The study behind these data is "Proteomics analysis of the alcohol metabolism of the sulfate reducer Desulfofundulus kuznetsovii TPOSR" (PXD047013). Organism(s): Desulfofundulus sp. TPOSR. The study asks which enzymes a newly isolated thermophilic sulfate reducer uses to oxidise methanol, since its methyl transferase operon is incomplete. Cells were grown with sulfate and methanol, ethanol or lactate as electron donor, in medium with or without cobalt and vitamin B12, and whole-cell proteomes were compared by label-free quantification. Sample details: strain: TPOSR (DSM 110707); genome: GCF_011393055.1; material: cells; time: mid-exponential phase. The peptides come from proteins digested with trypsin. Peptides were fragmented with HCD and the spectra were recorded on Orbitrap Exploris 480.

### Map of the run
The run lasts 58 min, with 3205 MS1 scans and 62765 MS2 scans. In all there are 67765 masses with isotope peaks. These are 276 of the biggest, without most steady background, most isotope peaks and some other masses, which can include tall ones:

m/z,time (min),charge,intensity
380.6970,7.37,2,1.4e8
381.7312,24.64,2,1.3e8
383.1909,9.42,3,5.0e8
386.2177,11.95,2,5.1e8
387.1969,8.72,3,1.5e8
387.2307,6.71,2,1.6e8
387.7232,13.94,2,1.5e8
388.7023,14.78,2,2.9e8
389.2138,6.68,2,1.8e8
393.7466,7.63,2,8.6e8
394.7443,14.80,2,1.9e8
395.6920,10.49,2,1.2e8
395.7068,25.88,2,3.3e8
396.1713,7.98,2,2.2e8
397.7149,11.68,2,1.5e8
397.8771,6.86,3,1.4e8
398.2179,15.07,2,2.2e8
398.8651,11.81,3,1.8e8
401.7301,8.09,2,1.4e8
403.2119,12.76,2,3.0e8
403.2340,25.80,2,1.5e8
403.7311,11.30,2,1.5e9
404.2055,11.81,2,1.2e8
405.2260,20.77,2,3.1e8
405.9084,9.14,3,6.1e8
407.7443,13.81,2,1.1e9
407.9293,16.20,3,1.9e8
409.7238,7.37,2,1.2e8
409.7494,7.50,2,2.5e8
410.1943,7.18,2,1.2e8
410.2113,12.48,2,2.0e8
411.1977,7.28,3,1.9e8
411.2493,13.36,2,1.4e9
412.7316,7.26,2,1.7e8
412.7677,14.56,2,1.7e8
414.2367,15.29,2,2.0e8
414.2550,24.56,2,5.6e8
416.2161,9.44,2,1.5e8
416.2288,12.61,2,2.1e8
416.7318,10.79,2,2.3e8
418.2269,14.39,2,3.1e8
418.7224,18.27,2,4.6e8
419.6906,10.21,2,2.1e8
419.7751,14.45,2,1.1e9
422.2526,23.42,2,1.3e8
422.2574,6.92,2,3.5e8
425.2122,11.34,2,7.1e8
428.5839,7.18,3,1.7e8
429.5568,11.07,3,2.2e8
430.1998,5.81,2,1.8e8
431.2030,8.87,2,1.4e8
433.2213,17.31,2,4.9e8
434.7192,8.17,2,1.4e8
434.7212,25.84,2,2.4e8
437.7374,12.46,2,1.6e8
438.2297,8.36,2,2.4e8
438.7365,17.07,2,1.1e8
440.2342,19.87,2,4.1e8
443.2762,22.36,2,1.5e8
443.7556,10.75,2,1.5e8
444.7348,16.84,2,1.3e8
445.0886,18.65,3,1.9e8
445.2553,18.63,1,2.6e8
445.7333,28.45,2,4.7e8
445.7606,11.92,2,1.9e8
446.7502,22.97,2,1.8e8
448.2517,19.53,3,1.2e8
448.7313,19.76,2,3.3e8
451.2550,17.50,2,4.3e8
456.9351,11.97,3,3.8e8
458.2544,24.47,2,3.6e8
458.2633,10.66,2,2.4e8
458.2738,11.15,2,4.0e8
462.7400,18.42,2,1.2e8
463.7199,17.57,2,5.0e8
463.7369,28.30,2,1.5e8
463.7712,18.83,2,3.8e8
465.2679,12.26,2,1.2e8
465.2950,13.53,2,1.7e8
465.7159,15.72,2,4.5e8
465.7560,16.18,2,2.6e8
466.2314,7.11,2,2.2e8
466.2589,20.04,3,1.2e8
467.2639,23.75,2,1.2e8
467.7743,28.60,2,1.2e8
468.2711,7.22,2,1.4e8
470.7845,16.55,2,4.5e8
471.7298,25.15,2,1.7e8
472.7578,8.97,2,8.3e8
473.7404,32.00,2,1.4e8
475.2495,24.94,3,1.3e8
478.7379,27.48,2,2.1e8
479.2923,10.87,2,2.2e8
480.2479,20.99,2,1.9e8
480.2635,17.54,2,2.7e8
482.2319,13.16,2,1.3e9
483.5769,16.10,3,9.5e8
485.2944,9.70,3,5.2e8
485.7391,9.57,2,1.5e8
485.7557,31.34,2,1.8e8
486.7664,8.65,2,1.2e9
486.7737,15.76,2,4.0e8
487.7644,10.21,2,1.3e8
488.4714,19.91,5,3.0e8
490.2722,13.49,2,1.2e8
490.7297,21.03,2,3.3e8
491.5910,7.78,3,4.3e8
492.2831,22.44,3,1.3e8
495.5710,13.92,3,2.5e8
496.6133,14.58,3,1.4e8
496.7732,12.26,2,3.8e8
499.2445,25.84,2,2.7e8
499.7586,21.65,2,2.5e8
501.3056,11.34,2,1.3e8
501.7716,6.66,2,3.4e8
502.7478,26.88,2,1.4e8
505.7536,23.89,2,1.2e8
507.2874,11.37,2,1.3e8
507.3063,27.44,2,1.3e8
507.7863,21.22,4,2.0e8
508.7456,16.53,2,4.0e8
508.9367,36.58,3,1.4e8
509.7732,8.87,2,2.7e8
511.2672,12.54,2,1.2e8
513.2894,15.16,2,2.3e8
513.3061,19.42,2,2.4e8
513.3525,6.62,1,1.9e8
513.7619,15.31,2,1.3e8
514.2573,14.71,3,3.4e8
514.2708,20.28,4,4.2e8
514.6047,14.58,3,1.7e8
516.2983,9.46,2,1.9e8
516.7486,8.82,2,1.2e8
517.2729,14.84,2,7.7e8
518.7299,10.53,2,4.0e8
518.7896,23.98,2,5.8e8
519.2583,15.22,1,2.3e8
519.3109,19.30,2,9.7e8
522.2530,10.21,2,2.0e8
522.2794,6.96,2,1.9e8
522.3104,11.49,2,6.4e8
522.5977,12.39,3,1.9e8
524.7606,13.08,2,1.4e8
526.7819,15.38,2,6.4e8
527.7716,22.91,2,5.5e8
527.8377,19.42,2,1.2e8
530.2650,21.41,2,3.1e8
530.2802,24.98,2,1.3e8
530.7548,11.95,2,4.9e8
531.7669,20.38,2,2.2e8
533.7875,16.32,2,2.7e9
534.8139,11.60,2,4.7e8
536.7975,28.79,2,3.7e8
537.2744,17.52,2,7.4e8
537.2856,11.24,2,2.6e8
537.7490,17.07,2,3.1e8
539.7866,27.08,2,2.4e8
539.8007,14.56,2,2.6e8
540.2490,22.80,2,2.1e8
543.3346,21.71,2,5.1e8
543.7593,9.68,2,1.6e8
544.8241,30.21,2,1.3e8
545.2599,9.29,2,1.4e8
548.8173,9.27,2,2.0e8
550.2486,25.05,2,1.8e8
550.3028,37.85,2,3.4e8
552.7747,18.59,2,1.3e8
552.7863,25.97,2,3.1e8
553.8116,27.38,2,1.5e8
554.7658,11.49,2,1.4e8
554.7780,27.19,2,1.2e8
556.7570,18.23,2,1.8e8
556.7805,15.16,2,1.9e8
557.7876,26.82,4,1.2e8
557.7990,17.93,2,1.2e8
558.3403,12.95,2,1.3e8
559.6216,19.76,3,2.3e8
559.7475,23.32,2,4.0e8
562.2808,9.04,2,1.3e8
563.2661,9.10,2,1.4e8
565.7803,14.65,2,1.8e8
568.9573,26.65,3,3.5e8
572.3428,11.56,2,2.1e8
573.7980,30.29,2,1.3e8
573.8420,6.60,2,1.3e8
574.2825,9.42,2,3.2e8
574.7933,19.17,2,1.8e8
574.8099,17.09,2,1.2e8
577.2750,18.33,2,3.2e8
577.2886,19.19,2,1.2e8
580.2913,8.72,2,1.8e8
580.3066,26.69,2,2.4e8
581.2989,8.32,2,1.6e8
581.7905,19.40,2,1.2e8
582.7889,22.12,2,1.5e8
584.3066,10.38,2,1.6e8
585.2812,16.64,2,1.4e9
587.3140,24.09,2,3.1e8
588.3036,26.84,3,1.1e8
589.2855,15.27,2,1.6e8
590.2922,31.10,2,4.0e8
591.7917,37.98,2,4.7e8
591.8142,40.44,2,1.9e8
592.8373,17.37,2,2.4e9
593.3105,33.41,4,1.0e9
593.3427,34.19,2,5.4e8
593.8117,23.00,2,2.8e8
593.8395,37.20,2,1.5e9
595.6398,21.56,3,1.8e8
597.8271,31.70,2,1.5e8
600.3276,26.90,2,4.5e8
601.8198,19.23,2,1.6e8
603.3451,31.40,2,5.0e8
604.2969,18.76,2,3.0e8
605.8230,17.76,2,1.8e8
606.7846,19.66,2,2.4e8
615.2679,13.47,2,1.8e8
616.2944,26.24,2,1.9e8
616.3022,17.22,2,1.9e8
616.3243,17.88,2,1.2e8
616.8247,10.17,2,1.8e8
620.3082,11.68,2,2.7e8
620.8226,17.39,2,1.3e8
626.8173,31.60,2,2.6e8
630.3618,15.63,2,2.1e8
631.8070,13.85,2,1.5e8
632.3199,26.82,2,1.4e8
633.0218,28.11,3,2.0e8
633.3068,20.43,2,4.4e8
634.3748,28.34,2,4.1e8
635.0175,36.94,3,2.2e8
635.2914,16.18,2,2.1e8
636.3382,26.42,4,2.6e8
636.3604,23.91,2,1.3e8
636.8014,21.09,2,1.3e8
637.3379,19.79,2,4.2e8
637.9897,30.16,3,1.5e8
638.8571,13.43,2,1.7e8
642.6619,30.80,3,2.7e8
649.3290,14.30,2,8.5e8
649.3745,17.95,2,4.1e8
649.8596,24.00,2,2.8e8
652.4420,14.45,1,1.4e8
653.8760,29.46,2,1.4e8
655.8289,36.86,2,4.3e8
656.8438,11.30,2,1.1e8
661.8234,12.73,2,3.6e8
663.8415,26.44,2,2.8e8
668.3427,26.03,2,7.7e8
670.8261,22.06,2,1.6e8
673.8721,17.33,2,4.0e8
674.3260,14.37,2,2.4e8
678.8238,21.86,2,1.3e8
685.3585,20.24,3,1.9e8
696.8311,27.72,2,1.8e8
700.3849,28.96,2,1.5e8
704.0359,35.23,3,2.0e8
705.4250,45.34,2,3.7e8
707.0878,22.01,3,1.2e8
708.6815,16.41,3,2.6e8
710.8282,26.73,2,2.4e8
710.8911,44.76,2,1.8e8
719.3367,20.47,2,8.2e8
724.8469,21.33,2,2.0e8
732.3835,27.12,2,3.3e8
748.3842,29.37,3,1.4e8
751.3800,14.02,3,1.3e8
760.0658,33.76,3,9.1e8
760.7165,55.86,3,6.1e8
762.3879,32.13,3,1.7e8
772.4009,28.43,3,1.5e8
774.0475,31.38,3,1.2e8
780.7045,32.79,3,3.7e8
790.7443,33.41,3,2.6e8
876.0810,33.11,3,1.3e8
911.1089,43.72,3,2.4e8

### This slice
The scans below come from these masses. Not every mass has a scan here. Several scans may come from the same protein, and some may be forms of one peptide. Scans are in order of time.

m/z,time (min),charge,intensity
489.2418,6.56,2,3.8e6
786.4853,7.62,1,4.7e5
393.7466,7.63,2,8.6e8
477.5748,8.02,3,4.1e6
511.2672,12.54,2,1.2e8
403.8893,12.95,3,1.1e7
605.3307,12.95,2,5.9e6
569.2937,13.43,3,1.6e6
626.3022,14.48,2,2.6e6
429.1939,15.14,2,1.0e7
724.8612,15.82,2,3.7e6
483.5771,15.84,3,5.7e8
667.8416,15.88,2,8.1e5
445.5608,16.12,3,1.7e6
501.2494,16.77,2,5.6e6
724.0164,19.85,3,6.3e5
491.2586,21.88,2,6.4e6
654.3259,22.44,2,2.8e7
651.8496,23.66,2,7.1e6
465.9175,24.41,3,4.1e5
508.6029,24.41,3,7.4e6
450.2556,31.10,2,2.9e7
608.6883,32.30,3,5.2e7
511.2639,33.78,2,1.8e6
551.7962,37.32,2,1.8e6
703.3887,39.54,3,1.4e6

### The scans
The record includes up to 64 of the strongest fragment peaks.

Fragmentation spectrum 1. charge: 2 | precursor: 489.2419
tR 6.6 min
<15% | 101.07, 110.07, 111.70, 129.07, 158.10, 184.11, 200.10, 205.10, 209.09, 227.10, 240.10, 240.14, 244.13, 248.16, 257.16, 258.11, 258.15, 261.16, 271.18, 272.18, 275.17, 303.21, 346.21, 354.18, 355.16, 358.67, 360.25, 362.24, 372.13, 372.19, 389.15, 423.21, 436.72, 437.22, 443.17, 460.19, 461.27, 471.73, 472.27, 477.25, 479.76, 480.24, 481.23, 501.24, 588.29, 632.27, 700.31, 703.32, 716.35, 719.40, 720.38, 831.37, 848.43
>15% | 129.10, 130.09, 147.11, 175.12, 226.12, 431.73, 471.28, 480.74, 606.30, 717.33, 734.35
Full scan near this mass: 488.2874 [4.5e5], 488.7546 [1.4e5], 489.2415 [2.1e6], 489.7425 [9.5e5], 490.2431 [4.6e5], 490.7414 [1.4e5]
Interpretation: DKQEMAQK
P(correct): 99%
Other possibilities: none
Protein: sulfate adenylyltransferase (SAMN02745219_03055, A0A1M6L4S9, Desulfofundulus thermosubterraneus)
Labelled peaks: 147.11 [y1]; 275.17 [y2]; 346.21 [y3]; 477.25 [y4]; 606.30 [y5]; 734.35 [y6]; 431.73 [y7++]; 244.13 [b2]; 372.19 [b3]; 501.24 [b4]; 632.27 [b5]; 703.32 [b6]; 831.37 [b7]; 129.10 [y1-H2O]; 130.09 [y1-NH3]; 257.16 [y2-H2O]; 258.15 [y2-NH3]; 588.29 [y5-H2O]; 716.35 [y6-H2O]; 717.33 [y6-NH3]; 358.67 [y6-H2O++]; 423.21 [y7-NH3++]; 226.12 [b2-H2O]; 227.10 [b2-NH3]; 354.18 [b3-H2O]; 355.16 [b3-NH3]; 480.24 [p-H2O++]; 480.74 [p-NH3++]; 200.10 [int AQ]; 389.15 [int QEM]; 460.19 [int QEMA]; 101.07 [Imm-Q]

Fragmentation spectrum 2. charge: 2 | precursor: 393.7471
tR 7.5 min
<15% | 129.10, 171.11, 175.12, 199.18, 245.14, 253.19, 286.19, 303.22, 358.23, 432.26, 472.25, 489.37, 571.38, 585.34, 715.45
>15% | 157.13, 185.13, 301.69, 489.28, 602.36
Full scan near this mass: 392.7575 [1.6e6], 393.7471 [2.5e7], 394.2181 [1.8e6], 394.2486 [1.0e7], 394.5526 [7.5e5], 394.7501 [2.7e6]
Interpretation: AIIGEKR
P(correct): 99%
Other possibilities: none
Protein: sulfate adenylyltransferase (SAMN02745219_03055, A0A1M6L4S9, Desulfofundulus thermosubterraneus)
Labelled peaks: 175.12 [y1]; 303.22 [y2]; 432.26 [y3]; 489.28 [y4]; 245.14 [y4++]; 602.36 [y5]; 301.69 [y5++]; 715.45 [y6]; 358.23 [y6++]; 185.13 [b2]; 286.19 [y2-NH3]; 472.25 [y4-NH3]; 585.34 [y5-NH3]; 157.13 [a2]; 171.11 [int IG]

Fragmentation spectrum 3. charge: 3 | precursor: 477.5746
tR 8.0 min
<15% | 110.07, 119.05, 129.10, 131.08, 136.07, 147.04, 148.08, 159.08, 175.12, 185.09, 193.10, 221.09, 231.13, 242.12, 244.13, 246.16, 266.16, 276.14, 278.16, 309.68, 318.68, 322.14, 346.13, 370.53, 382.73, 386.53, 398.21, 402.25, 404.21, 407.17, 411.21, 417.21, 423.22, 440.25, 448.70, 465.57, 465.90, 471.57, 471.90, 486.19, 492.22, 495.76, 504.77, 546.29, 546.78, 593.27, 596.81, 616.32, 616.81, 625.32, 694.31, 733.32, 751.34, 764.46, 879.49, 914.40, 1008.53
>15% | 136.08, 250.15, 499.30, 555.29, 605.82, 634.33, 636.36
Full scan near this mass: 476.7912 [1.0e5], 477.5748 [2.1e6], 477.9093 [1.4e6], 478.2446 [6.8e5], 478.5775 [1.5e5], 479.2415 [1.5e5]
Interpretation: YGTTEDKHPGVAR
P(correct): 99%
Other possibilities: none
Protein: sulfate adenylyltransferase (SAMN02745219_03055, A0A1M6L4S9, Desulfofundulus thermosubterraneus)
Labelled peaks: 175.12 [y1]; 246.16 [y2]; 402.25 [y4]; 499.30 [y5]; 250.15 [y5++]; 636.36 [y6]; 318.68 [y6++]; 764.46 [y7]; 382.73 [y7++]; 879.49 [y8]; 440.25 [y8++]; 1008.53 [y9]; 504.77 [y9++]; 555.29 [y10++]; 370.53 [y10+++]; 605.82 [y11++]; 404.21 [y11+++]; 634.33 [y12++]; 423.22 [y12+++]; 221.09 [b2]; 322.14 [b3]; 495.76 [y9-H2O++]; 546.78 [y10-NH3++]; 596.81 [y11-H2O++]; 625.32 [y12-H2O++]; 914.40 [b8-H2O]; 193.10 [a2]; 471.57 [p-H2O+++]; 471.90 [p-NH3+++]; 131.08 [int GT-CO]; 159.08 [int GT]; 244.13 [int DK]; 266.16 [int KH]; 346.13 [int TED]; 110.07 [Imm-H]; 136.08 [Imm-Y]

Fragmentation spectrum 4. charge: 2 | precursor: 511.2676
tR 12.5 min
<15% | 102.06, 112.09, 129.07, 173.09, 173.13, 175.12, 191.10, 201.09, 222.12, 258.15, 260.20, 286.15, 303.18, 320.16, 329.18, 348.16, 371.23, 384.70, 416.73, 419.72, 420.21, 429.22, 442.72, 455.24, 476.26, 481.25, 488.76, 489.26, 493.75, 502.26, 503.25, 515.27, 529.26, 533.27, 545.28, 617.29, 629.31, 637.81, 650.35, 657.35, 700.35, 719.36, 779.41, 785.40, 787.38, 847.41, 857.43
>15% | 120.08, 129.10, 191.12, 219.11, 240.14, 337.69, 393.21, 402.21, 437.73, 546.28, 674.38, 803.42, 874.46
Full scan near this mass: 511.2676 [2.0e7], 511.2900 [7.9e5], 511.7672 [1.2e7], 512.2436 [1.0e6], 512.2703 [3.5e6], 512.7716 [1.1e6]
Interpretation: FAEKGWQR
P(correct): 99%
Other possibilities: none
Protein: sulfate adenylyltransferase (SAMN02745219_03055, A0A1M6L4S9, Desulfofundulus thermosubterraneus)
Labelled peaks: 175.12 [y1]; 303.18 [y2]; 489.26 [y3]; 546.28 [y4]; 674.38 [y5]; 337.69 [y5++]; 803.42 [y6]; 402.21 [y6++]; 874.46 [y7]; 437.73 [y7++]; 219.11 [b2]; 348.16 [b3]; 476.26 [b4]; 533.27 [b5]; 719.36 [b6]; 847.41 [b7]; 286.15 [y2-NH3]; 529.26 [y4-NH3]; 657.35 [y5-NH3]; 329.18 [y5-NH3++]; 785.40 [y6-H2O]; 393.21 [y6-H2O++]; 857.43 [y7-NH3]; 429.22 [y7-NH3++]; 191.12 [a2]; 320.16 [a3]; 502.26 [p-H2O++]; 173.09 [int AE-CO]; 201.09 [int AE]; 240.14 [int EK-H2O]; 258.15 [int EK]; 102.06 [Imm-E]; 112.09 [Imm-R-NH3]; 120.08 [Imm-F]

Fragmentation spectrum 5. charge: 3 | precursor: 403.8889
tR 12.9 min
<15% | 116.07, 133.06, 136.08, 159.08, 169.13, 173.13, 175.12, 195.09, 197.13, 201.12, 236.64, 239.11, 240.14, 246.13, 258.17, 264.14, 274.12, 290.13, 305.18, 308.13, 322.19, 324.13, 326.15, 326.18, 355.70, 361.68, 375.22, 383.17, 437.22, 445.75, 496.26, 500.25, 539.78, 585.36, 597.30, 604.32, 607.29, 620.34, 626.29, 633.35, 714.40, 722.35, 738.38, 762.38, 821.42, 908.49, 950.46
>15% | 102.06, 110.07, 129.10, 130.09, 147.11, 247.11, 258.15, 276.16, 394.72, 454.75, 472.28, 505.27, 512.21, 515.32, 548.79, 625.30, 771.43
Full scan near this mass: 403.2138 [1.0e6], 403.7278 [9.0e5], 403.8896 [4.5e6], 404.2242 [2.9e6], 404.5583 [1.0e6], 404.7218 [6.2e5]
Interpretation: LSTHGELPVEK
P(correct): 99%
Other possibilities: none
Protein: sulfate adenylyltransferase (SAMN02745219_03055, A0A1M6L4S9, Desulfofundulus thermosubterraneus)
Labelled peaks: 147.11 [y1]; 276.16 [y2]; 375.22 [y3]; 472.28 [y4]; 236.64 [y4++]; 585.36 [y5]; 714.40 [y6]; 771.43 [y7]; 908.49 [y8]; 454.75 [y8++]; 505.27 [y9++]; 548.79 [y10++]; 201.12 [b2]; 625.30 [b6]; 738.38 [b7]; 129.10 [y1-H2O]; 130.09 [y1-NH3]; 258.15 [y2-H2O]; 445.75 [y8-H2O++]; 496.26 [y9-H2O++]; 539.78 [y10-H2O++]; 607.29 [b6-H2O]; 173.13 [a2]; 597.30 [a6]; 169.13 [int PV-CO]; 195.09 [int HG]; 197.13 [int PV]; 239.11 [int TH]; 324.13 [int HGE]; 326.15 [int STH]; 383.17 [int STHG]; 437.22 [int HGEL]; 102.06 [Imm-E]; 110.07 [Imm-H]

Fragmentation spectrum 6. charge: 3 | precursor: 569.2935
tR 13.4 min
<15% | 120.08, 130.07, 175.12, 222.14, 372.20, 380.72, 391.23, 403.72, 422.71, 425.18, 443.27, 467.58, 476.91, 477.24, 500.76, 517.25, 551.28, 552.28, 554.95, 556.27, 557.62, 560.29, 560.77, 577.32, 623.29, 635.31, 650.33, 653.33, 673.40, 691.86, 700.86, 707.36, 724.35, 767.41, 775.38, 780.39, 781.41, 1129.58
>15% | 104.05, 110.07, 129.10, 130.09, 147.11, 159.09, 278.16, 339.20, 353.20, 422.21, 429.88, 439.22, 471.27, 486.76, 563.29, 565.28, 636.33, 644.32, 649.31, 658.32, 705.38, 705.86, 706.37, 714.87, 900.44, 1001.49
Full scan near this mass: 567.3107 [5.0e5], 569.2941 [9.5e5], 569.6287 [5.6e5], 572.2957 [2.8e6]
Interpretation: TRNVPHTGHEWLMK
P(correct): 99%
Other possibilities: none
Protein: sulfate adenylyltransferase (SAMN02745219_03055, A0A1M6L4S9, Desulfofundulus thermosubterraneus)
Labelled peaks: 147.11 [y1]; 278.16 [y2]; 391.23 [y3]; 577.32 [y4]; 706.37 [y5]; 422.21 [y6++]; 900.44 [y7]; 1001.49 [y8]; 372.20 [b3]; 471.27 [b4]; 705.38 [b6]; 353.20 [b6++]; 403.72 [b7++]; 500.76 [b9++]; 565.28 [b10++]; 658.32 [b11++]; 714.87 [b12++]; 780.39 [b13++]; 129.10 [y1-H2O]; 130.09 [y1-NH3]; 560.29 [y4-NH3]; 560.77 [y9-H2O++]; 556.27 [b10-H2O++]; 649.31 [b11-H2O++]; 705.86 [b12-H2O++]; 443.27 [a4]; 563.29 [p-H2O+++]; 425.18 [int TGHE]; 104.05 [Imm-M]; 110.07 [Imm-H]; 159.09 [Imm-W]

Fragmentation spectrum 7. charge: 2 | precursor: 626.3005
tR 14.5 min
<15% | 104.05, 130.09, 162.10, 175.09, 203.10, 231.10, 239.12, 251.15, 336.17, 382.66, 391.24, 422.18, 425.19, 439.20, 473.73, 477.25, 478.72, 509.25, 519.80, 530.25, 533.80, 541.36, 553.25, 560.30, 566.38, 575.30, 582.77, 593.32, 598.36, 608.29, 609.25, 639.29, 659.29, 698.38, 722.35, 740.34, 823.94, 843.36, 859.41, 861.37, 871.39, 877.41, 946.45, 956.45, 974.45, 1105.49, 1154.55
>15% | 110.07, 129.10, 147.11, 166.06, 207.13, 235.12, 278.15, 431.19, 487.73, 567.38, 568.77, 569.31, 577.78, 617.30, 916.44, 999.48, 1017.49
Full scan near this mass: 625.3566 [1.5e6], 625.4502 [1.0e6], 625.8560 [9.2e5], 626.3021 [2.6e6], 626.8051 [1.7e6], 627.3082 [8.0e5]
Against scan 6, the neutral mass is about 454.27 Da lighter. Recurring here: scan 6's y1, y2 and y3. Moved by the same mass, divided by the ion's charge: that scan's b11++ to 431.19 (b7++ here), b12++ to 487.73 (b8++ here), b13++ to 553.25 (b9++ here).
Interpretation: PHTGHEW[+15.9949]LMK
P(correct): 90%
Other possibilities: none
Protein: sulfate adenylyltransferase (SAMN02745219_03055, A0A1M6L4S9, Desulfofundulus thermosubterraneus)
Labelled peaks: 147.11 [y1]; 278.15 [y2]; 391.24 [y3]; 593.32 [y4]; 722.35 [y5]; 916.44 [y7]; 1017.49 [y8]; 509.25 [y8++]; 1154.55 [y9]; 577.78 [y9++]; 235.12 [b2]; 336.17 [b3]; 530.25 [b5]; 659.29 [b6]; 861.37 [b7]; 431.19 [b7++]; 974.45 [b8]; 487.73 [b8++]; 1105.49 [b9]; 553.25 [b9++]; 129.10 [y1-H2O]; 130.09 [y1-NH3]; 575.30 [y4-H2O]; 999.48 [y8-H2O]; 568.77 [y9-H2O++]; 843.36 [b7-H2O]; 422.18 [b7-H2O++]; 956.45 [b8-H2O]; 478.72 [b8-H2O++]; 207.13 [a2]; 617.30 [p-H2O++]; 239.12 [int HT]; 104.05 [Imm-M]; 110.07 [Imm-H]

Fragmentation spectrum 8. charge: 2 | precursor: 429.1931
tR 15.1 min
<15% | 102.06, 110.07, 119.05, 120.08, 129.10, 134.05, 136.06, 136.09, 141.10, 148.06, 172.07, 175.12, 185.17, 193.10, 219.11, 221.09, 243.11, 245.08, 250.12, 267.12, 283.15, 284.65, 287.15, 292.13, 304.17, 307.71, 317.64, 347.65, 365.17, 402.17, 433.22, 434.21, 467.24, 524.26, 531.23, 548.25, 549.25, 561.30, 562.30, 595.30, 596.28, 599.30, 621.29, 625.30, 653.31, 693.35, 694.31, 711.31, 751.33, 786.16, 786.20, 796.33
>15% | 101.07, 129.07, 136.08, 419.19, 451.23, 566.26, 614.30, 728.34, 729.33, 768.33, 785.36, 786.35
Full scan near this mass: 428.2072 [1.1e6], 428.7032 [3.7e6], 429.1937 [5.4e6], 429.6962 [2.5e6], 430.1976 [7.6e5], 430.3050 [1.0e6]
Interpretation: AGYFRED
P(correct): 90%
Other possibilities: none
Protein: sulfate adenylyltransferase (SAMN02745219_03055, A0A1M6L4S9, Desulfofundulus thermosubterraneus)
Labelled peaks: 134.05 [y1]; 419.19 [y3]; 566.26 [y4]; 729.33 [y5]; 365.17 [y5++]; 786.35 [y6]; 129.07 [b2]; 292.13 [b3]; 595.30 [b5]; 245.08 [y2-H2O]; 402.17 [y3-NH3]; 548.25 [y4-H2O]; 711.31 [y5-H2O]; 768.33 [y6-H2O]; 101.07 [a2]; 193.10 [int GY-CO]; 221.09 [int GY]; 433.22 [int FRE]; 467.24 [int YFR]; 524.26 [int GYFR]; 596.28 [int YFRE]; 102.06 [Imm-E]; 120.08 [Imm-F]; 136.08 [Imm-Y]

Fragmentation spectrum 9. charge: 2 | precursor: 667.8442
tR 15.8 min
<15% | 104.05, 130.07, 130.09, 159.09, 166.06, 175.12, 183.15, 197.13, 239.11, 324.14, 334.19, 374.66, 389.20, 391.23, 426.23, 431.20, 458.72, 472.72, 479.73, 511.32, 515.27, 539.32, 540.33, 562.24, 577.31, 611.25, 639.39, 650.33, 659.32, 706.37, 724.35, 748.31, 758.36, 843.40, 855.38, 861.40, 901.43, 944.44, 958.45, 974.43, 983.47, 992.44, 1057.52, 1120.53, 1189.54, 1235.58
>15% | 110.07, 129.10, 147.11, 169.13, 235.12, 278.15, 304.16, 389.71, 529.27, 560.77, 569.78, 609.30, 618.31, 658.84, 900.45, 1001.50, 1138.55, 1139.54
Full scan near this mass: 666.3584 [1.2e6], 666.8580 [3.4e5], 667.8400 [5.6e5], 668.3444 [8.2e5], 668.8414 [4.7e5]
Against scan 6, the neutral mass is about 371.18 Da lighter. The peaks in common include scan 6's y1, y2, y3, y4, y5, y7 and y8. Shifted by that mass, divided by the ion's charge: scan 6's b11++ to 472.72 (b8++ here), b12++ to 529.27 (b9++ here).
Interpretation: VPHTGHEWLMK
P(correct): 99%
Other possibilities: none
Protein: sulfate adenylyltransferase (SAMN02745219_03055, A0A1M6L4S9, Desulfofundulus thermosubterraneus)
Labelled peaks: 147.11 [y1]; 278.15 [y2]; 391.23 [y3]; 577.31 [y4]; 706.37 [y5]; 900.45 [y7]; 1001.50 [y8]; 1138.55 [y9]; 569.78 [y9++]; 1235.58 [y10]; 618.31 [y10++]; 197.13 [b2]; 334.19 [b3]; 758.36 [b7]; 944.44 [b8]; 472.72 [b8++]; 1057.52 [b9]; 529.27 [b9++]; 129.10 [y1-H2O]; 130.09 [y1-NH3]; 983.47 [y8-H2O]; 1120.53 [y9-H2O]; 560.77 [y9-H2O++]; 609.30 [y10-H2O++]; 169.13 [a2]; 658.84 [p-H2O++]; 659.32 [p-NH3++]; 235.12 [int PH]; 239.11 [int HT]; 104.05 [Imm-M]; 110.07 [Imm-H]; 159.09 [Imm-W]

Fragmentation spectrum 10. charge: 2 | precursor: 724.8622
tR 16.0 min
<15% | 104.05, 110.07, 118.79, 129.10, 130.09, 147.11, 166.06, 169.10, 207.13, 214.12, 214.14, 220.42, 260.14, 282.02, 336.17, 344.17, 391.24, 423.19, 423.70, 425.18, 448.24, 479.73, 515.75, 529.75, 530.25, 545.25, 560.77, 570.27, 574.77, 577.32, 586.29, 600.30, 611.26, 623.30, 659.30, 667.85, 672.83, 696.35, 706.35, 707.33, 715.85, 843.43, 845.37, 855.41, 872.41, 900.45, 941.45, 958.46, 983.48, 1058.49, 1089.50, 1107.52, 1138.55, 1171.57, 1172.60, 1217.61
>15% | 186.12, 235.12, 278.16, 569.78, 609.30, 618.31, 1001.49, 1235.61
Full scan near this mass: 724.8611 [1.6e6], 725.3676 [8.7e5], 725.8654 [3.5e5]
Relative to scan 9, the neutral mass is about 114.04 Da heavier. The peaks in common include scan 9's y3, y4, y7, y8, y9, y9++, y10 and y10++. Moved by the same mass, divided by the ion's charge: that scan's b7 to 872.41 (b8 here), b8 to 1058.49 (b9 here), b8++ to 529.75 (b9++ here), b9 to 1171.57 (b10 here), b9++ to 586.29 (b10++ here).
Interpretation: NVPHTGHEWLMK
P(correct): 99%
Other possibilities: none
Protein: sulfate adenylyltransferase (SAMN02745219_03055, A0A1M6L4S9, Desulfofundulus thermosubterraneus)
Labelled peaks: 147.11 [y1]; 278.16 [y2]; 391.24 [y3]; 577.32 [y4]; 843.43 [y6]; 900.45 [y7]; 1001.49 [y8]; 1138.55 [y9]; 569.78 [y9++]; 1235.61 [y10]; 618.31 [y10++]; 667.85 [y11++]; 214.12 [b2]; 448.24 [b4]; 872.41 [b8]; 1058.49 [b9]; 529.75 [b9++]; 1171.57 [b10]; 586.29 [b10++]; 129.10 [y1-H2O]; 130.09 [y1-NH3]; 260.14 [y2-H2O]; 983.48 [y8-H2O]; 560.77 [y9-H2O++]; 1217.61 [y10-H2O]; 609.30 [y10-H2O++]; 186.12 [a2]; 715.85 [p-H2O++]; 207.13 [int PH-CO]; 235.12 [int PH]; 336.17 [int PHT]; 425.18 [int TGHE]; 530.25 [int PHTGH]; 659.30 [int PHTGHE]; 104.05 [Imm-M]; 110.07 [Imm-H]

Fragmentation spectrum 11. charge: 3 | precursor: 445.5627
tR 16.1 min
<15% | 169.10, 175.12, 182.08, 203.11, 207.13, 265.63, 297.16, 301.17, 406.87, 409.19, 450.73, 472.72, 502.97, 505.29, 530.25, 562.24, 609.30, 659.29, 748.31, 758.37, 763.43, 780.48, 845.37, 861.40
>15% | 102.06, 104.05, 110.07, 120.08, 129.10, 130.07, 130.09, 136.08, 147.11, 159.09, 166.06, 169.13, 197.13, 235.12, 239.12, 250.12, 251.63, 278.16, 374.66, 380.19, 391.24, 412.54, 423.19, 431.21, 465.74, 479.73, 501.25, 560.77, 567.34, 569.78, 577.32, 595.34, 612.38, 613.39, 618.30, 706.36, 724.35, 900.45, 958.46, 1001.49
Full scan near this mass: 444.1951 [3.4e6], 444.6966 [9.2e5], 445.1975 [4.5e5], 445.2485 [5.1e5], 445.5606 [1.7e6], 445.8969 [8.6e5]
Same neutral mass as scan 9, at another charge and at about the same time. Recurring here: scan 9's y2, y3, y4, y5, y7, y8, y9++ and y10++.
Interpretation: VPHTGHEWLMK
P(correct): 99%
Other possibilities: none
Protein: sulfate adenylyltransferase (SAMN02745219_03055, A0A1M6L4S9, Desulfofundulus thermosubterraneus)
Labelled peaks: 147.11 [y1]; 278.16 [y2]; 391.24 [y3]; 577.32 [y4]; 706.36 [y5]; 900.45 [y7]; 450.73 [y7++]; 1001.49 [y8]; 501.25 [y8++]; 569.78 [y9++]; 380.19 [y9+++]; 618.30 [y10++]; 412.54 [y10+++]; 197.13 [b2]; 758.37 [b7]; 472.72 [b8++]; 129.10 [y1-H2O]; 130.09 [y1-NH3]; 560.77 [y9-H2O++]; 609.30 [y10-H2O++]; 169.13 [a2]; 207.13 [int PH-CO]; 235.12 [int PH]; 239.12 [int HT]; 530.25 [int PHTGH]; 659.29 [int PHTGHE]; 102.06 [Imm-E]; 104.05 [Imm-M]; 110.07 [Imm-H]; 159.09 [Imm-W]

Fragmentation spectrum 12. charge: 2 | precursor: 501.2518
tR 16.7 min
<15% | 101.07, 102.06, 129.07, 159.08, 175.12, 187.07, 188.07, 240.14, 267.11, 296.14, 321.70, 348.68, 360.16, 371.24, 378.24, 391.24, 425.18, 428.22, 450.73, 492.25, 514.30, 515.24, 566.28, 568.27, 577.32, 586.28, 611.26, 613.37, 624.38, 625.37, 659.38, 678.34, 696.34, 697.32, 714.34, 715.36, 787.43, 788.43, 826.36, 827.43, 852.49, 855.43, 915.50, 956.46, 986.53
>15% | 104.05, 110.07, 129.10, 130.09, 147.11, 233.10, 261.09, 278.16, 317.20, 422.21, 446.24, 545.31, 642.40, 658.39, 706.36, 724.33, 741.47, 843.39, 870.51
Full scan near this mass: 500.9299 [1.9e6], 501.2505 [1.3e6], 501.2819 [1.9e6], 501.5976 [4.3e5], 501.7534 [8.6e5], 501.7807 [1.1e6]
Relative to scan 11, the neutral mass is about 333.18 Da lighter. Recurring here: scan 11's y1, y2, y3, y4, y5 and y7++.
Interpretation: TGHEWLMK
P(correct): 99%
Other possibilities: none
Protein: sulfate adenylyltransferase (SAMN02745219_03055, A0A1M6L4S9, Desulfofundulus thermosubterraneus)
Labelled peaks: 147.11 [y1]; 278.16 [y2]; 391.24 [y3]; 577.32 [y4]; 706.36 [y5]; 422.21 [y6++]; 450.73 [y7++]; 159.08 [b2]; 296.14 [b3]; 425.18 [b4]; 611.26 [b5]; 724.33 [b6]; 129.10 [y1-H2O]; 130.09 [y1-NH3]; 492.25 [p-H2O++]; 566.28 [int HEWL]; 102.06 [Imm-E]; 104.05 [Imm-M]; 110.07 [Imm-H]

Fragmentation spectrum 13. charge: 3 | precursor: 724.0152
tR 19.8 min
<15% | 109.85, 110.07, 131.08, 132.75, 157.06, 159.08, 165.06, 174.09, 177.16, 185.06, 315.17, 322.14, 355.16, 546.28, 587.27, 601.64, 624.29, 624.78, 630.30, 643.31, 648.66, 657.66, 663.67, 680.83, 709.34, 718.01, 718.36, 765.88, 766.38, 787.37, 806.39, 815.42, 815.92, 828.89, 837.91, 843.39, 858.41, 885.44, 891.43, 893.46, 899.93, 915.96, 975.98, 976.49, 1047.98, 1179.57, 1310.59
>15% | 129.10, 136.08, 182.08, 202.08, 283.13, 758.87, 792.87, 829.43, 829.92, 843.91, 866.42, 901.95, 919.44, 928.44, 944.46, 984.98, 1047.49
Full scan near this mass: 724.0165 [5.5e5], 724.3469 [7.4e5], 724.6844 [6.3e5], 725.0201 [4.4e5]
Interpretation: SNLGLTHHMFGRDHAGVGTY
P(correct): 99%
Other possibilities: none
Protein: sulfate adenylyltransferase (SAMN02745219_03055, A0A1M6L4S9, Desulfofundulus thermosubterraneus)
Labelled peaks: 182.08 [y1]; 283.13 [y2]; 1179.57 [y11]; 1310.59 [y12]; 792.87 [y14++]; 843.39 [y15++]; 899.93 [y16++]; 928.44 [y17++]; 984.98 [y18++]; 202.08 [b2]; 315.17 [b3]; 837.91 [b15++]; 866.42 [b16++]; 915.96 [b17++]; 944.46 [b18++]; 322.14 [y3-H2O]; 891.43 [y16-NH3++]; 919.44 [y17-H2O++]; 975.98 [y18-H2O++]; 185.06 [b2-NH3]; 355.16 [b4-NH3]; 828.89 [b15-H2O++]; 174.09 [a2]; 718.01 [p-H2O+++]; 131.08 [int GT-CO]; 159.08 [int GT]; 110.07 [Imm-H]; 136.08 [Imm-Y]

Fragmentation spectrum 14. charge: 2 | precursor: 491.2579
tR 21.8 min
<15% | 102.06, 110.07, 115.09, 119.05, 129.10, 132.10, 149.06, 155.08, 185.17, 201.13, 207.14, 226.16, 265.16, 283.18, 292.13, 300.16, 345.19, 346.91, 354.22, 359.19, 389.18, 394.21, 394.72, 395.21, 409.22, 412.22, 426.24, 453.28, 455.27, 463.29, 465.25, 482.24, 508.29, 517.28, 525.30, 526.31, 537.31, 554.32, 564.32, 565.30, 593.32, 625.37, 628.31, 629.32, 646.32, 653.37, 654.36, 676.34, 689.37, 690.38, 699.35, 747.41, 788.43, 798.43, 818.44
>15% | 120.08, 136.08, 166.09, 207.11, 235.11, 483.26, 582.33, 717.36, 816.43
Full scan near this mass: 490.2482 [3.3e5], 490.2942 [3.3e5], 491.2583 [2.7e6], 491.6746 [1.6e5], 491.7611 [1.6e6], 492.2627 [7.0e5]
Interpretation: YAGPKEAVF
P(correct): 99%
Other possibilities: none
Protein: sulfate adenylyltransferase (SAMN02745219_03055, A0A1M6L4S9, Desulfofundulus thermosubterraneus)
Labelled peaks: 166.09 [y1]; 265.16 [y2]; 690.38 [y6]; 747.41 [y7]; 818.44 [y8]; 235.11 [b2]; 292.13 [b3]; 389.18 [b4]; 517.28 [b5]; 646.32 [b6]; 717.36 [b7]; 359.19 [b7++]; 816.43 [b8]; 628.31 [b6-H2O]; 699.35 [b7-H2O]; 207.11 [a2]; 689.37 [a7]; 155.08 [int GP]; 226.16 [int PK]; 283.18 [int GPK]; 300.16 [int EAV]; 354.22 [int AGPK]; 412.22 [int GPKE]; 426.24 [int PKEA]; 102.06 [Imm-E]; 120.08 [Imm-F]; 136.08 [Imm-Y]

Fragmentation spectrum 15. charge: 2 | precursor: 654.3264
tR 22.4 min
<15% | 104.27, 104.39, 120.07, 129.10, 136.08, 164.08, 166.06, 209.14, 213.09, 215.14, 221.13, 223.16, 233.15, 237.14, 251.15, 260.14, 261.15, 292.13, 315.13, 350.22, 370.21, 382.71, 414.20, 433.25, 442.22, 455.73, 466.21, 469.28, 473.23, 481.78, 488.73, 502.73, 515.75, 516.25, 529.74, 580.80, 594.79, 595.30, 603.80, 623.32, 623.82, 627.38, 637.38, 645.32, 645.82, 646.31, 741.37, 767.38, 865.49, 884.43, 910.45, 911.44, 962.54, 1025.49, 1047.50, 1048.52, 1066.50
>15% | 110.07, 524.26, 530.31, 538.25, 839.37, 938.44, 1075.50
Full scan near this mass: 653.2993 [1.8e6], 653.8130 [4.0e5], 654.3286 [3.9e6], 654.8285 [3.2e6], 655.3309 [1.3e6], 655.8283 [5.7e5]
Interpretation: AGYFREDVHLT
P(correct): 99%
Other possibilities: none
Protein: sulfate adenylyltransferase (SAMN02745219_03055, A0A1M6L4S9, Desulfofundulus thermosubterraneus)
Labelled peaks: 120.07 [y1]; 233.15 [y2]; 370.21 [y3]; 469.28 [y4]; 292.13 [b3]; 595.30 [b5]; 839.37 [b7]; 938.44 [b8]; 1075.50 [b9]; 538.25 [b9++]; 594.79 [b10++]; 215.14 [y2-H2O]; 529.74 [b9-NH3++]; 910.45 [a8]; 1047.50 [a9]; 645.32 [p-H2O++]; 209.14 [int VH-CO]; 223.16 [int HL-CO]; 237.14 [int VH]; 251.15 [int HL]; 350.22 [int VHL]; 110.07 [Imm-H]; 136.08 [Imm-Y]; 645.82 [p-H2O++ M+1]

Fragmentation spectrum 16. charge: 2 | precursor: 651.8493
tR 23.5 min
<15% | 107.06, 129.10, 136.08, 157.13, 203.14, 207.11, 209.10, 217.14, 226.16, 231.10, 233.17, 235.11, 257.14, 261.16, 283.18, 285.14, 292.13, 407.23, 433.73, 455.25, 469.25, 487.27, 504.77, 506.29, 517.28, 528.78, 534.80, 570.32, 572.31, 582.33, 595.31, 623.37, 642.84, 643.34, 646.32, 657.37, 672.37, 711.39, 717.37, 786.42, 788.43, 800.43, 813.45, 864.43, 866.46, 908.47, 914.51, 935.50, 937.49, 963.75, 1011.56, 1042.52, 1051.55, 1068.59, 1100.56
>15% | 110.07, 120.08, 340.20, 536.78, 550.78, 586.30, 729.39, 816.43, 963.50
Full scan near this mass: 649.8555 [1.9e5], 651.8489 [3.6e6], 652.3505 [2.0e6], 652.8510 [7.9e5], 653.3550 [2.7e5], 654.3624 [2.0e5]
Against scan 14, the neutral mass is about 321.18 Da heavier. Recurring here: scan 14's b2, b3, b5, b6, b7 and b8. Shifted by that mass: that scan's y1 to 487.27 (y4 here), y6 to 1011.56 (y9 here), y7 to 1068.59 (y10 here).
Interpretation: YAGPKEAVFHAI
P(correct): 99%
Other possibilities: none
Protein: sulfate adenylyltransferase (SAMN02745219_03055, A0A1M6L4S9, Desulfofundulus thermosubterraneus)
Labelled peaks: 203.14 [y2]; 340.20 [y3]; 487.27 [y4]; 657.37 [y6]; 786.42 [y7]; 914.51 [y8]; 1011.56 [y9]; 506.29 [y9++]; 1068.59 [y10]; 534.80 [y10++]; 570.32 [y11++]; 235.11 [b2]; 292.13 [b3]; 517.28 [b5]; 646.32 [b6]; 717.37 [b7]; 816.43 [b8]; 963.50 [b9]; 1100.56 [b10]; 550.78 [b10++]; 586.30 [b11++]; 207.11 [a2]; 788.43 [a8]; 935.50 [a9]; 642.84 [p-H2O++]; 643.34 [p-NH3++]; 209.10 [int HA]; 226.16 [int PK]; 257.14 [int FH-CO]; 283.18 [int GPK]; 285.14 [int FH]; 672.37 [int PKEAVF]; 110.07 [Imm-H]; 120.08 [Imm-F]; 136.08 [Imm-Y]

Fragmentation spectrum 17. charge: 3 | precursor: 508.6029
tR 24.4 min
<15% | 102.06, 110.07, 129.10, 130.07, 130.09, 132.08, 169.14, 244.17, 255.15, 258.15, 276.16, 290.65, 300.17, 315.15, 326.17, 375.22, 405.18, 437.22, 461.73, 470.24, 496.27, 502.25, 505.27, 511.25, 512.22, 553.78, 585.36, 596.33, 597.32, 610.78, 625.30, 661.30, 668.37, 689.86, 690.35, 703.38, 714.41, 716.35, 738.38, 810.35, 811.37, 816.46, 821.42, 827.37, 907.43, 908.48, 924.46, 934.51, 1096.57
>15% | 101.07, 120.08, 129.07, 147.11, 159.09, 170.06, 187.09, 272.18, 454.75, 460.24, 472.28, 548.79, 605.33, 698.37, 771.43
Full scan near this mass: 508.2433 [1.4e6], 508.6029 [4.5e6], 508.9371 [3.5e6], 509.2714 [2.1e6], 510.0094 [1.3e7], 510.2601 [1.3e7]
Relative to scan 5, this peptide measures about 314.14 Da heavier. Shared peaks include that scan's y4, y5, y6, y7, y8, y8++, y9++ and y10++.
Interpretation: GAWLSTHGELPVEK
P(correct): 99%
Other possibilities: none
Protein: sulfate adenylyltransferase (SAMN02745219_03055, A0A1M6L4S9, Desulfofundulus thermosubterraneus)
Labelled peaks: 147.11 [y1]; 276.16 [y2]; 472.28 [y4]; 585.36 [y5]; 714.41 [y6]; 771.43 [y7]; 908.48 [y8]; 454.75 [y8++]; 505.27 [y9++]; 1096.57 [y10]; 548.79 [y10++]; 605.33 [y11++]; 698.37 [y12++]; 129.07 [b2]; 315.15 [b3]; 129.10 [y1-H2O]; 130.09 [y1-NH3]; 130.07 [y2-NH3++]; 496.27 [y9-H2O++]; 596.33 [y11-H2O++]; 689.86 [y12-NH3++]; 101.07 [a2]; 272.18 [int WL-CO]; 300.17 [int WL]; 326.17 [int PVE]; 102.06 [Imm-E]; 110.07 [Imm-H]; 159.09 [Imm-W]

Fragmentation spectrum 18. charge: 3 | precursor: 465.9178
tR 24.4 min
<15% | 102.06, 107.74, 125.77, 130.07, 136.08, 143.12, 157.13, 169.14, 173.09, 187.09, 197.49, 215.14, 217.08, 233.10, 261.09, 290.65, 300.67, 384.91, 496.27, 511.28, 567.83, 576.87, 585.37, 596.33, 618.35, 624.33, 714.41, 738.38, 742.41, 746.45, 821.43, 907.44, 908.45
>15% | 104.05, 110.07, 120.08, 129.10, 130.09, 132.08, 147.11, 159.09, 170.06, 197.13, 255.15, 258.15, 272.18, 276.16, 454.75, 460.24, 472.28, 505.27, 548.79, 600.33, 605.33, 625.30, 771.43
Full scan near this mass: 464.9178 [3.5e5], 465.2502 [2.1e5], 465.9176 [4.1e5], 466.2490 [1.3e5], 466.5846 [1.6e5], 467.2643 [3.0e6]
Against scan 17, this peptide measures about 128.06 Da lighter. The two peak together, so the shorter may have broken off the longer in the ion source. The peaks in common include scan 17's y4, y5, y6, y7, y8++, y9++, y10++ and y11++.
Interpretation: WLSTHGELPVEK
P(correct): 99%
Other possibilities: none
Protein: sulfate adenylyltransferase (SAMN02745219_03055, A0A1M6L4S9, Desulfofundulus thermosubterraneus)
Labelled peaks: 147.11 [y1]; 276.16 [y2]; 472.28 [y4]; 585.37 [y5]; 714.41 [y6]; 771.43 [y7]; 454.75 [y8++]; 505.27 [y9++]; 548.79 [y10++]; 605.33 [y11++]; 129.10 [y1-H2O]; 130.09 [y1-NH3]; 258.15 [y2-H2O]; 130.07 [y2-NH3++]; 496.27 [y9-H2O++]; 596.33 [y11-H2O++]; 272.18 [a2]; 460.24 [p-NH3+++]; 169.14 [int PV-CO]; 197.13 [int PV]; 102.06 [Imm-E]; 110.07 [Imm-H]; 159.09 [Imm-W]

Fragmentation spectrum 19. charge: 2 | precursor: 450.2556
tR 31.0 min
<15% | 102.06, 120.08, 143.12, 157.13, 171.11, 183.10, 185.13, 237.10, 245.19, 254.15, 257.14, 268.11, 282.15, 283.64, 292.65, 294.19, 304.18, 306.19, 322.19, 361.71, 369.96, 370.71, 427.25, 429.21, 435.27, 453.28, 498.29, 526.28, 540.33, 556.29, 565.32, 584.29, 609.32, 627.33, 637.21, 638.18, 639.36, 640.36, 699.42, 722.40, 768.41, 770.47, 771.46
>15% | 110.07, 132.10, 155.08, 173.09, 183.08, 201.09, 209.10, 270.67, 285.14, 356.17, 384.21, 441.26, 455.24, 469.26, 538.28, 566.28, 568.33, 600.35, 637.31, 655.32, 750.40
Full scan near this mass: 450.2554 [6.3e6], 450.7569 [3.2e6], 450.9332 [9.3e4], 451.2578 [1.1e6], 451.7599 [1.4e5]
Interpretation: EAVFHAIL
P(correct): 99%
Other possibilities: none
Protein: sulfate adenylyltransferase (SAMN02745219_03055, A0A1M6L4S9, Desulfofundulus thermosubterraneus)
Labelled peaks: 132.10 [y1]; 245.19 [y2]; 453.28 [y4]; 600.35 [y5]; 699.42 [y6]; 770.47 [y7]; 201.09 [b2]; 584.29 [b5]; 292.65 [b5++]; 655.32 [b6]; 768.41 [b7]; 435.27 [y4-H2O]; 183.08 [b2-H2O]; 282.15 [b3-H2O]; 429.21 [b4-H2O]; 566.28 [b5-H2O]; 283.64 [b5-H2O++]; 637.31 [b6-H2O]; 750.40 [b7-H2O]; 102.06 [a1]; 173.09 [a2]; 556.29 [a5]; 627.33 [a6]; 143.12 [int AV-CO]; 157.13 [int AI-CO]; 171.11 [int AV]; 185.13 [int AI]; 209.10 [int HA]; 257.14 [int FH-CO]; 285.14 [int FH]; 322.19 [int HAI]; 356.17 [int FHA]; 384.21 [int VFH]; 455.24 [int AVFH]; 469.26 [int FHAI]; 110.07 [Imm-H]; 120.08 [Imm-F]

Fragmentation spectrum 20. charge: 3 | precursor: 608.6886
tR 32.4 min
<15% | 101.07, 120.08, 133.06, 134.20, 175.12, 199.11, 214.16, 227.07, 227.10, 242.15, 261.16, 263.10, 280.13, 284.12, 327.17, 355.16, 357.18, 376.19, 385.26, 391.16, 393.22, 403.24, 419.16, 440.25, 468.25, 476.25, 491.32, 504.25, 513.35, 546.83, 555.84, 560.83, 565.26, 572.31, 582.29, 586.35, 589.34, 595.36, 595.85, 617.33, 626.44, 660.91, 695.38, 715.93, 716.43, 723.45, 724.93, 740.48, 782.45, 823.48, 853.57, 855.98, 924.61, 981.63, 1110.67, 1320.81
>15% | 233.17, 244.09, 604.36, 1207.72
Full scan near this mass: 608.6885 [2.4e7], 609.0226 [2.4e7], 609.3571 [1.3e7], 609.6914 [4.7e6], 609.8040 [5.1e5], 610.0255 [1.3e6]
Interpretation: IFDQIPEGALNIKPIR
P(correct): 99%
Other possibilities: none
Protein: sulfate adenylyltransferase (SAMN02745219_03055, A0A1M6L4S9, Desulfofundulus thermosubterraneus)
Labelled peaks: 175.12 [y1]; 385.26 [y3]; 513.35 [y4]; 626.44 [y5]; 740.48 [y6]; 853.57 [y7]; 924.61 [y8]; 981.63 [y9]; 491.32 [y9++]; 1110.67 [y10]; 555.84 [y10++]; 1207.72 [y11]; 604.36 [y11++]; 1320.81 [y12]; 660.91 [y12++]; 724.93 [y13++]; 782.45 [y14++]; 855.98 [y15++]; 261.16 [b2]; 376.19 [b3]; 504.25 [b4]; 617.33 [b5]; 723.45 [y6-NH3]; 546.83 [y10-H2O++]; 595.36 [y11-H2O++]; 595.85 [y11-NH3++]; 715.93 [y13-H2O++]; 716.43 [y13-NH3++]; 233.17 [a2]; 476.25 [a4]; 589.34 [a5]; 199.11 [int PE-CO]; 214.16 [int QI-CO]; 227.10 [int PE]; 242.15 [int QI]; 244.09 [int DQ]; 263.10 [int FD]; 284.12 [int PEG]; 355.16 [int PEGA]; 357.18 [int DQI]; 391.16 [int FDQ]; 468.25 [int QIPE]; 582.29 [int PEGALN]; 101.07 [Imm-Q]; 120.08 [Imm-F]

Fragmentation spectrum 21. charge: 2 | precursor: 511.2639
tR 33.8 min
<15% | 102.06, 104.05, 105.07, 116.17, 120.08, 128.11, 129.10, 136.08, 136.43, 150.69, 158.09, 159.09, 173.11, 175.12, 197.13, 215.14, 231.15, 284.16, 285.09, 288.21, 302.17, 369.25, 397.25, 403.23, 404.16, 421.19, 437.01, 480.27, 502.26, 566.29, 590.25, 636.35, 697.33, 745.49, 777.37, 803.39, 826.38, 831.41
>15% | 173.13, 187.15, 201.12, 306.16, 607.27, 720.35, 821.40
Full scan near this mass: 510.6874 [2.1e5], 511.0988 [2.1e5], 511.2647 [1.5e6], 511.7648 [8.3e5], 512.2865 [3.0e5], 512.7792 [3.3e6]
Interpretation: SITLWDMR
P(correct): 99%
Other possibilities: none
Protein: sulfate adenylyltransferase (SAMN02745219_03055, A0A1M6L4S9, Desulfofundulus thermosubterraneus)
Labelled peaks: 175.12 [y1]; 306.16 [y2]; 421.19 [y3]; 607.27 [y4]; 720.35 [y5]; 821.40 [y6]; 201.12 [b2]; 302.17 [b3]; 158.09 [y1-NH3]; 404.16 [y3-NH3]; 590.25 [y4-NH3]; 803.39 [y6-H2O]; 284.16 [b3-H2O]; 397.25 [b4-H2O]; 173.13 [a2]; 502.26 [p-H2O++]; 187.15 [int IT-CO]; 197.13 [int IT-H2O]; 215.14 [int IT]; 104.05 [Imm-M]; 159.09 [Imm-W]

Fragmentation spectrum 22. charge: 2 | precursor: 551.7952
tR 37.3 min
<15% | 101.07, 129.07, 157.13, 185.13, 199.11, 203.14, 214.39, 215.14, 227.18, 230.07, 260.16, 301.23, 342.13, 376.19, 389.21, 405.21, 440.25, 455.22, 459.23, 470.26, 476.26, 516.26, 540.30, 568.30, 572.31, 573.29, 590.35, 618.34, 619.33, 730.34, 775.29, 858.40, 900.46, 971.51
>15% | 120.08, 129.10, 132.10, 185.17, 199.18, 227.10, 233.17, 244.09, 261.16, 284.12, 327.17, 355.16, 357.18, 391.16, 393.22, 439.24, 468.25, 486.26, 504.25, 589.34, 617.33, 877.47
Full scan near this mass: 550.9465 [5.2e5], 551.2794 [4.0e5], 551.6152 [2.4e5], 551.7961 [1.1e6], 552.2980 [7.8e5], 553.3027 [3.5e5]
Compared with scan 20, this peptide measures about 721.47 Da lighter. The peaks in common include scan 20's b2, b3, b4 and b5. Moved by the same mass: scan 20's y7 to 132.10 (y1 here), y8 to 203.14 (y2 here), y9 to 260.16 (y3 here), y10 to 389.21 (y4 here), y11 to 486.26 (y5 here).
Interpretation: IFDQIPEGAL
P(correct): 99%
Other possibilities: none
Protein: sulfate adenylyltransferase (SAMN02745219_03055, A0A1M6L4S9, Desulfofundulus thermosubterraneus)
Labelled peaks: 132.10 [y1]; 203.14 [y2]; 260.16 [y3]; 389.21 [y4]; 486.26 [y5]; 261.16 [b2]; 376.19 [b3]; 504.25 [b4]; 617.33 [b5]; 185.13 [y2-H2O]; 468.25 [y5-H2O]; 233.17 [a2]; 476.26 [a4]; 589.34 [a5]; 129.07 [int GA]; 199.11 [int PE-CO]; 227.10 [int PE]; 244.09 [int DQ]; 284.12 [int PEG]; 355.16 [int PEGA]; 357.18 [int DQI]; 391.16 [int FDQ]; 101.07 [Imm-Q]; 120.08 [Imm-F]

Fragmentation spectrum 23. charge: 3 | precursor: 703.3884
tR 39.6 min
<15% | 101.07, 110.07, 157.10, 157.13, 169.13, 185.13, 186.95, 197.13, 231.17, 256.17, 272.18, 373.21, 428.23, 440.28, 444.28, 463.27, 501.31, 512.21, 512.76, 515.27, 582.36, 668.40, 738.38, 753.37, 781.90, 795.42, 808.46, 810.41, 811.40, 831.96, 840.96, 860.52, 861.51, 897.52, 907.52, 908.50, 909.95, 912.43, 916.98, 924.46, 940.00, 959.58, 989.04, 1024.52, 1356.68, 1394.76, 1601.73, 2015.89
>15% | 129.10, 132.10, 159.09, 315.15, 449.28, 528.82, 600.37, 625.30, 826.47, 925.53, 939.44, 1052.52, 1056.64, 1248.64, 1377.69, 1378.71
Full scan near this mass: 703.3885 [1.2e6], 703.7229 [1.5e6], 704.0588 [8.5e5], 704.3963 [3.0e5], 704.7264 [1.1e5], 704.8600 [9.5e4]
Relative to scan 17, the neutral mass is about 584.36 Da heavier. Recurring here: scan 17's b3. Moved by the same mass, divided by the ion's charge: scan 17's y2 to 860.52 (y8 here), y4 to 1056.64 (y10 here), y10++ to 840.96 (y16++ here), y11++ to 897.52 (y17++ here).
Interpretation: GAWLSTHGELPVEKTLTGVL
P(correct): 99%
Other possibilities: none
Protein: sulfate adenylyltransferase (SAMN02745219_03055, A0A1M6L4S9, Desulfofundulus thermosubterraneus)
Labelled peaks: 132.10 [y1]; 231.17 [y2]; 860.52 [y8]; 959.58 [y9]; 1056.64 [y10]; 528.82 [y10++]; 840.96 [y16++]; 897.52 [y17++]; 315.15 [b3]; 428.23 [b4]; 515.27 [b5]; 753.37 [b7]; 939.44 [b9]; 1052.52 [b10]; 1248.64 [b12]; 1377.69 [b13]; 989.04 [b19++]; 831.96 [y16-H2O++]; 795.42 [b15-NH3++]; 101.07 [a2]; 1024.52 [a10]; 129.10 [int GV-CO]; 157.10 [int GV]; 169.13 [int PV-CO]; 197.13 [int PV]; 373.21 [int TLTG]; 444.28 [int KTLT]; 110.07 [Imm-H]; 159.09 [Imm-W]; 1378.71 [b13 M+1]

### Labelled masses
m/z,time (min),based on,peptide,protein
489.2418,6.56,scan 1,DKQEMAQK,sulfate adenylyltransferase (A0A1M6L4S9)
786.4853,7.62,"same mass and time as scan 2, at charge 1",AIIGEKR,sulfate adenylyltransferase (A0A1M6L4S9)
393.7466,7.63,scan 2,AIIGEKR,sulfate adenylyltransferase (A0A1M6L4S9)
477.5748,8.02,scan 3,YGTTEDKHPGVAR,sulfate adenylyltransferase (A0A1M6L4S9)
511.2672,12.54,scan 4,FAEKGWQR,sulfate adenylyltransferase (A0A1M6L4S9)
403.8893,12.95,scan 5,LSTHGELPVEK,sulfate adenylyltransferase (A0A1M6L4S9)
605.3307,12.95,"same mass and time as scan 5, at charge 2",LSTHGELPVEK,sulfate adenylyltransferase (A0A1M6L4S9)
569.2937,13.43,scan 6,TRNVPHTGHEWLMK,sulfate adenylyltransferase (A0A1M6L4S9)
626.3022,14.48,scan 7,PHTGHEW[+15.9949]LMK,sulfate adenylyltransferase (A0A1M6L4S9)
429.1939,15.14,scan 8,AGYFRED,sulfate adenylyltransferase (A0A1M6L4S9)
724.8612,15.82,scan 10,NVPHTGHEWLMK,sulfate adenylyltransferase (A0A1M6L4S9)
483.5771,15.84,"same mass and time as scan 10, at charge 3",NVPHTGHEWLMK,sulfate adenylyltransferase (A0A1M6L4S9)
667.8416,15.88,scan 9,VPHTGHEWLMK,sulfate adenylyltransferase (A0A1M6L4S9)
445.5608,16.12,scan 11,VPHTGHEWLMK,sulfate adenylyltransferase (A0A1M6L4S9)
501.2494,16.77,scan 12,TGHEWLMK,sulfate adenylyltransferase (A0A1M6L4S9)
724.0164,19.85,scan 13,SNLGLTHHMFGRDHAGVGTY,sulfate adenylyltransferase (A0A1M6L4S9)
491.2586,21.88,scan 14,YAGPKEAVF,sulfate adenylyltransferase (A0A1M6L4S9)
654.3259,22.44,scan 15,AGYFREDVHLT,sulfate adenylyltransferase (A0A1M6L4S9)
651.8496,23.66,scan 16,YAGPKEAVFHAI,sulfate adenylyltransferase (A0A1M6L4S9)
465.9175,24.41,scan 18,WLSTHGELPVEK,sulfate adenylyltransferase (A0A1M6L4S9)
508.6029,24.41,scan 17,GAWLSTHGELPVEK,sulfate adenylyltransferase (A0A1M6L4S9)
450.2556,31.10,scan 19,EAVFHAIL,sulfate adenylyltransferase (A0A1M6L4S9)
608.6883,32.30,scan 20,IFDQIPEGALNIKPIR,sulfate adenylyltransferase (A0A1M6L4S9)
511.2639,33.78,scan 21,SITLWDMR,sulfate adenylyltransferase (A0A1M6L4S9)
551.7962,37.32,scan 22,IFDQIPEGAL,sulfate adenylyltransferase (A0A1M6L4S9)
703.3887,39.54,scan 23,GAWLSTHGELPVEKTLTGVL,sulfate adenylyltransferase (A0A1M6L4S9)

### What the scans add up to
- Scans 1, 2, 3, 4, 5, 6, 7, 8, 9, 10, 11, 12, 13, 14, 15, 16, 17, 18, 19, 20, 21, 22 and 23: 22 peptides of sulfate adenylyltransferase (SAMN02745219_03055, A0A1M6L4S9, Desulfofundulus thermosubterraneus). These scans cover residues 121-128, 130-142, 181-188, 194-227, 230-236, 255-286, 288-307 and 316-331 of its 420 residues.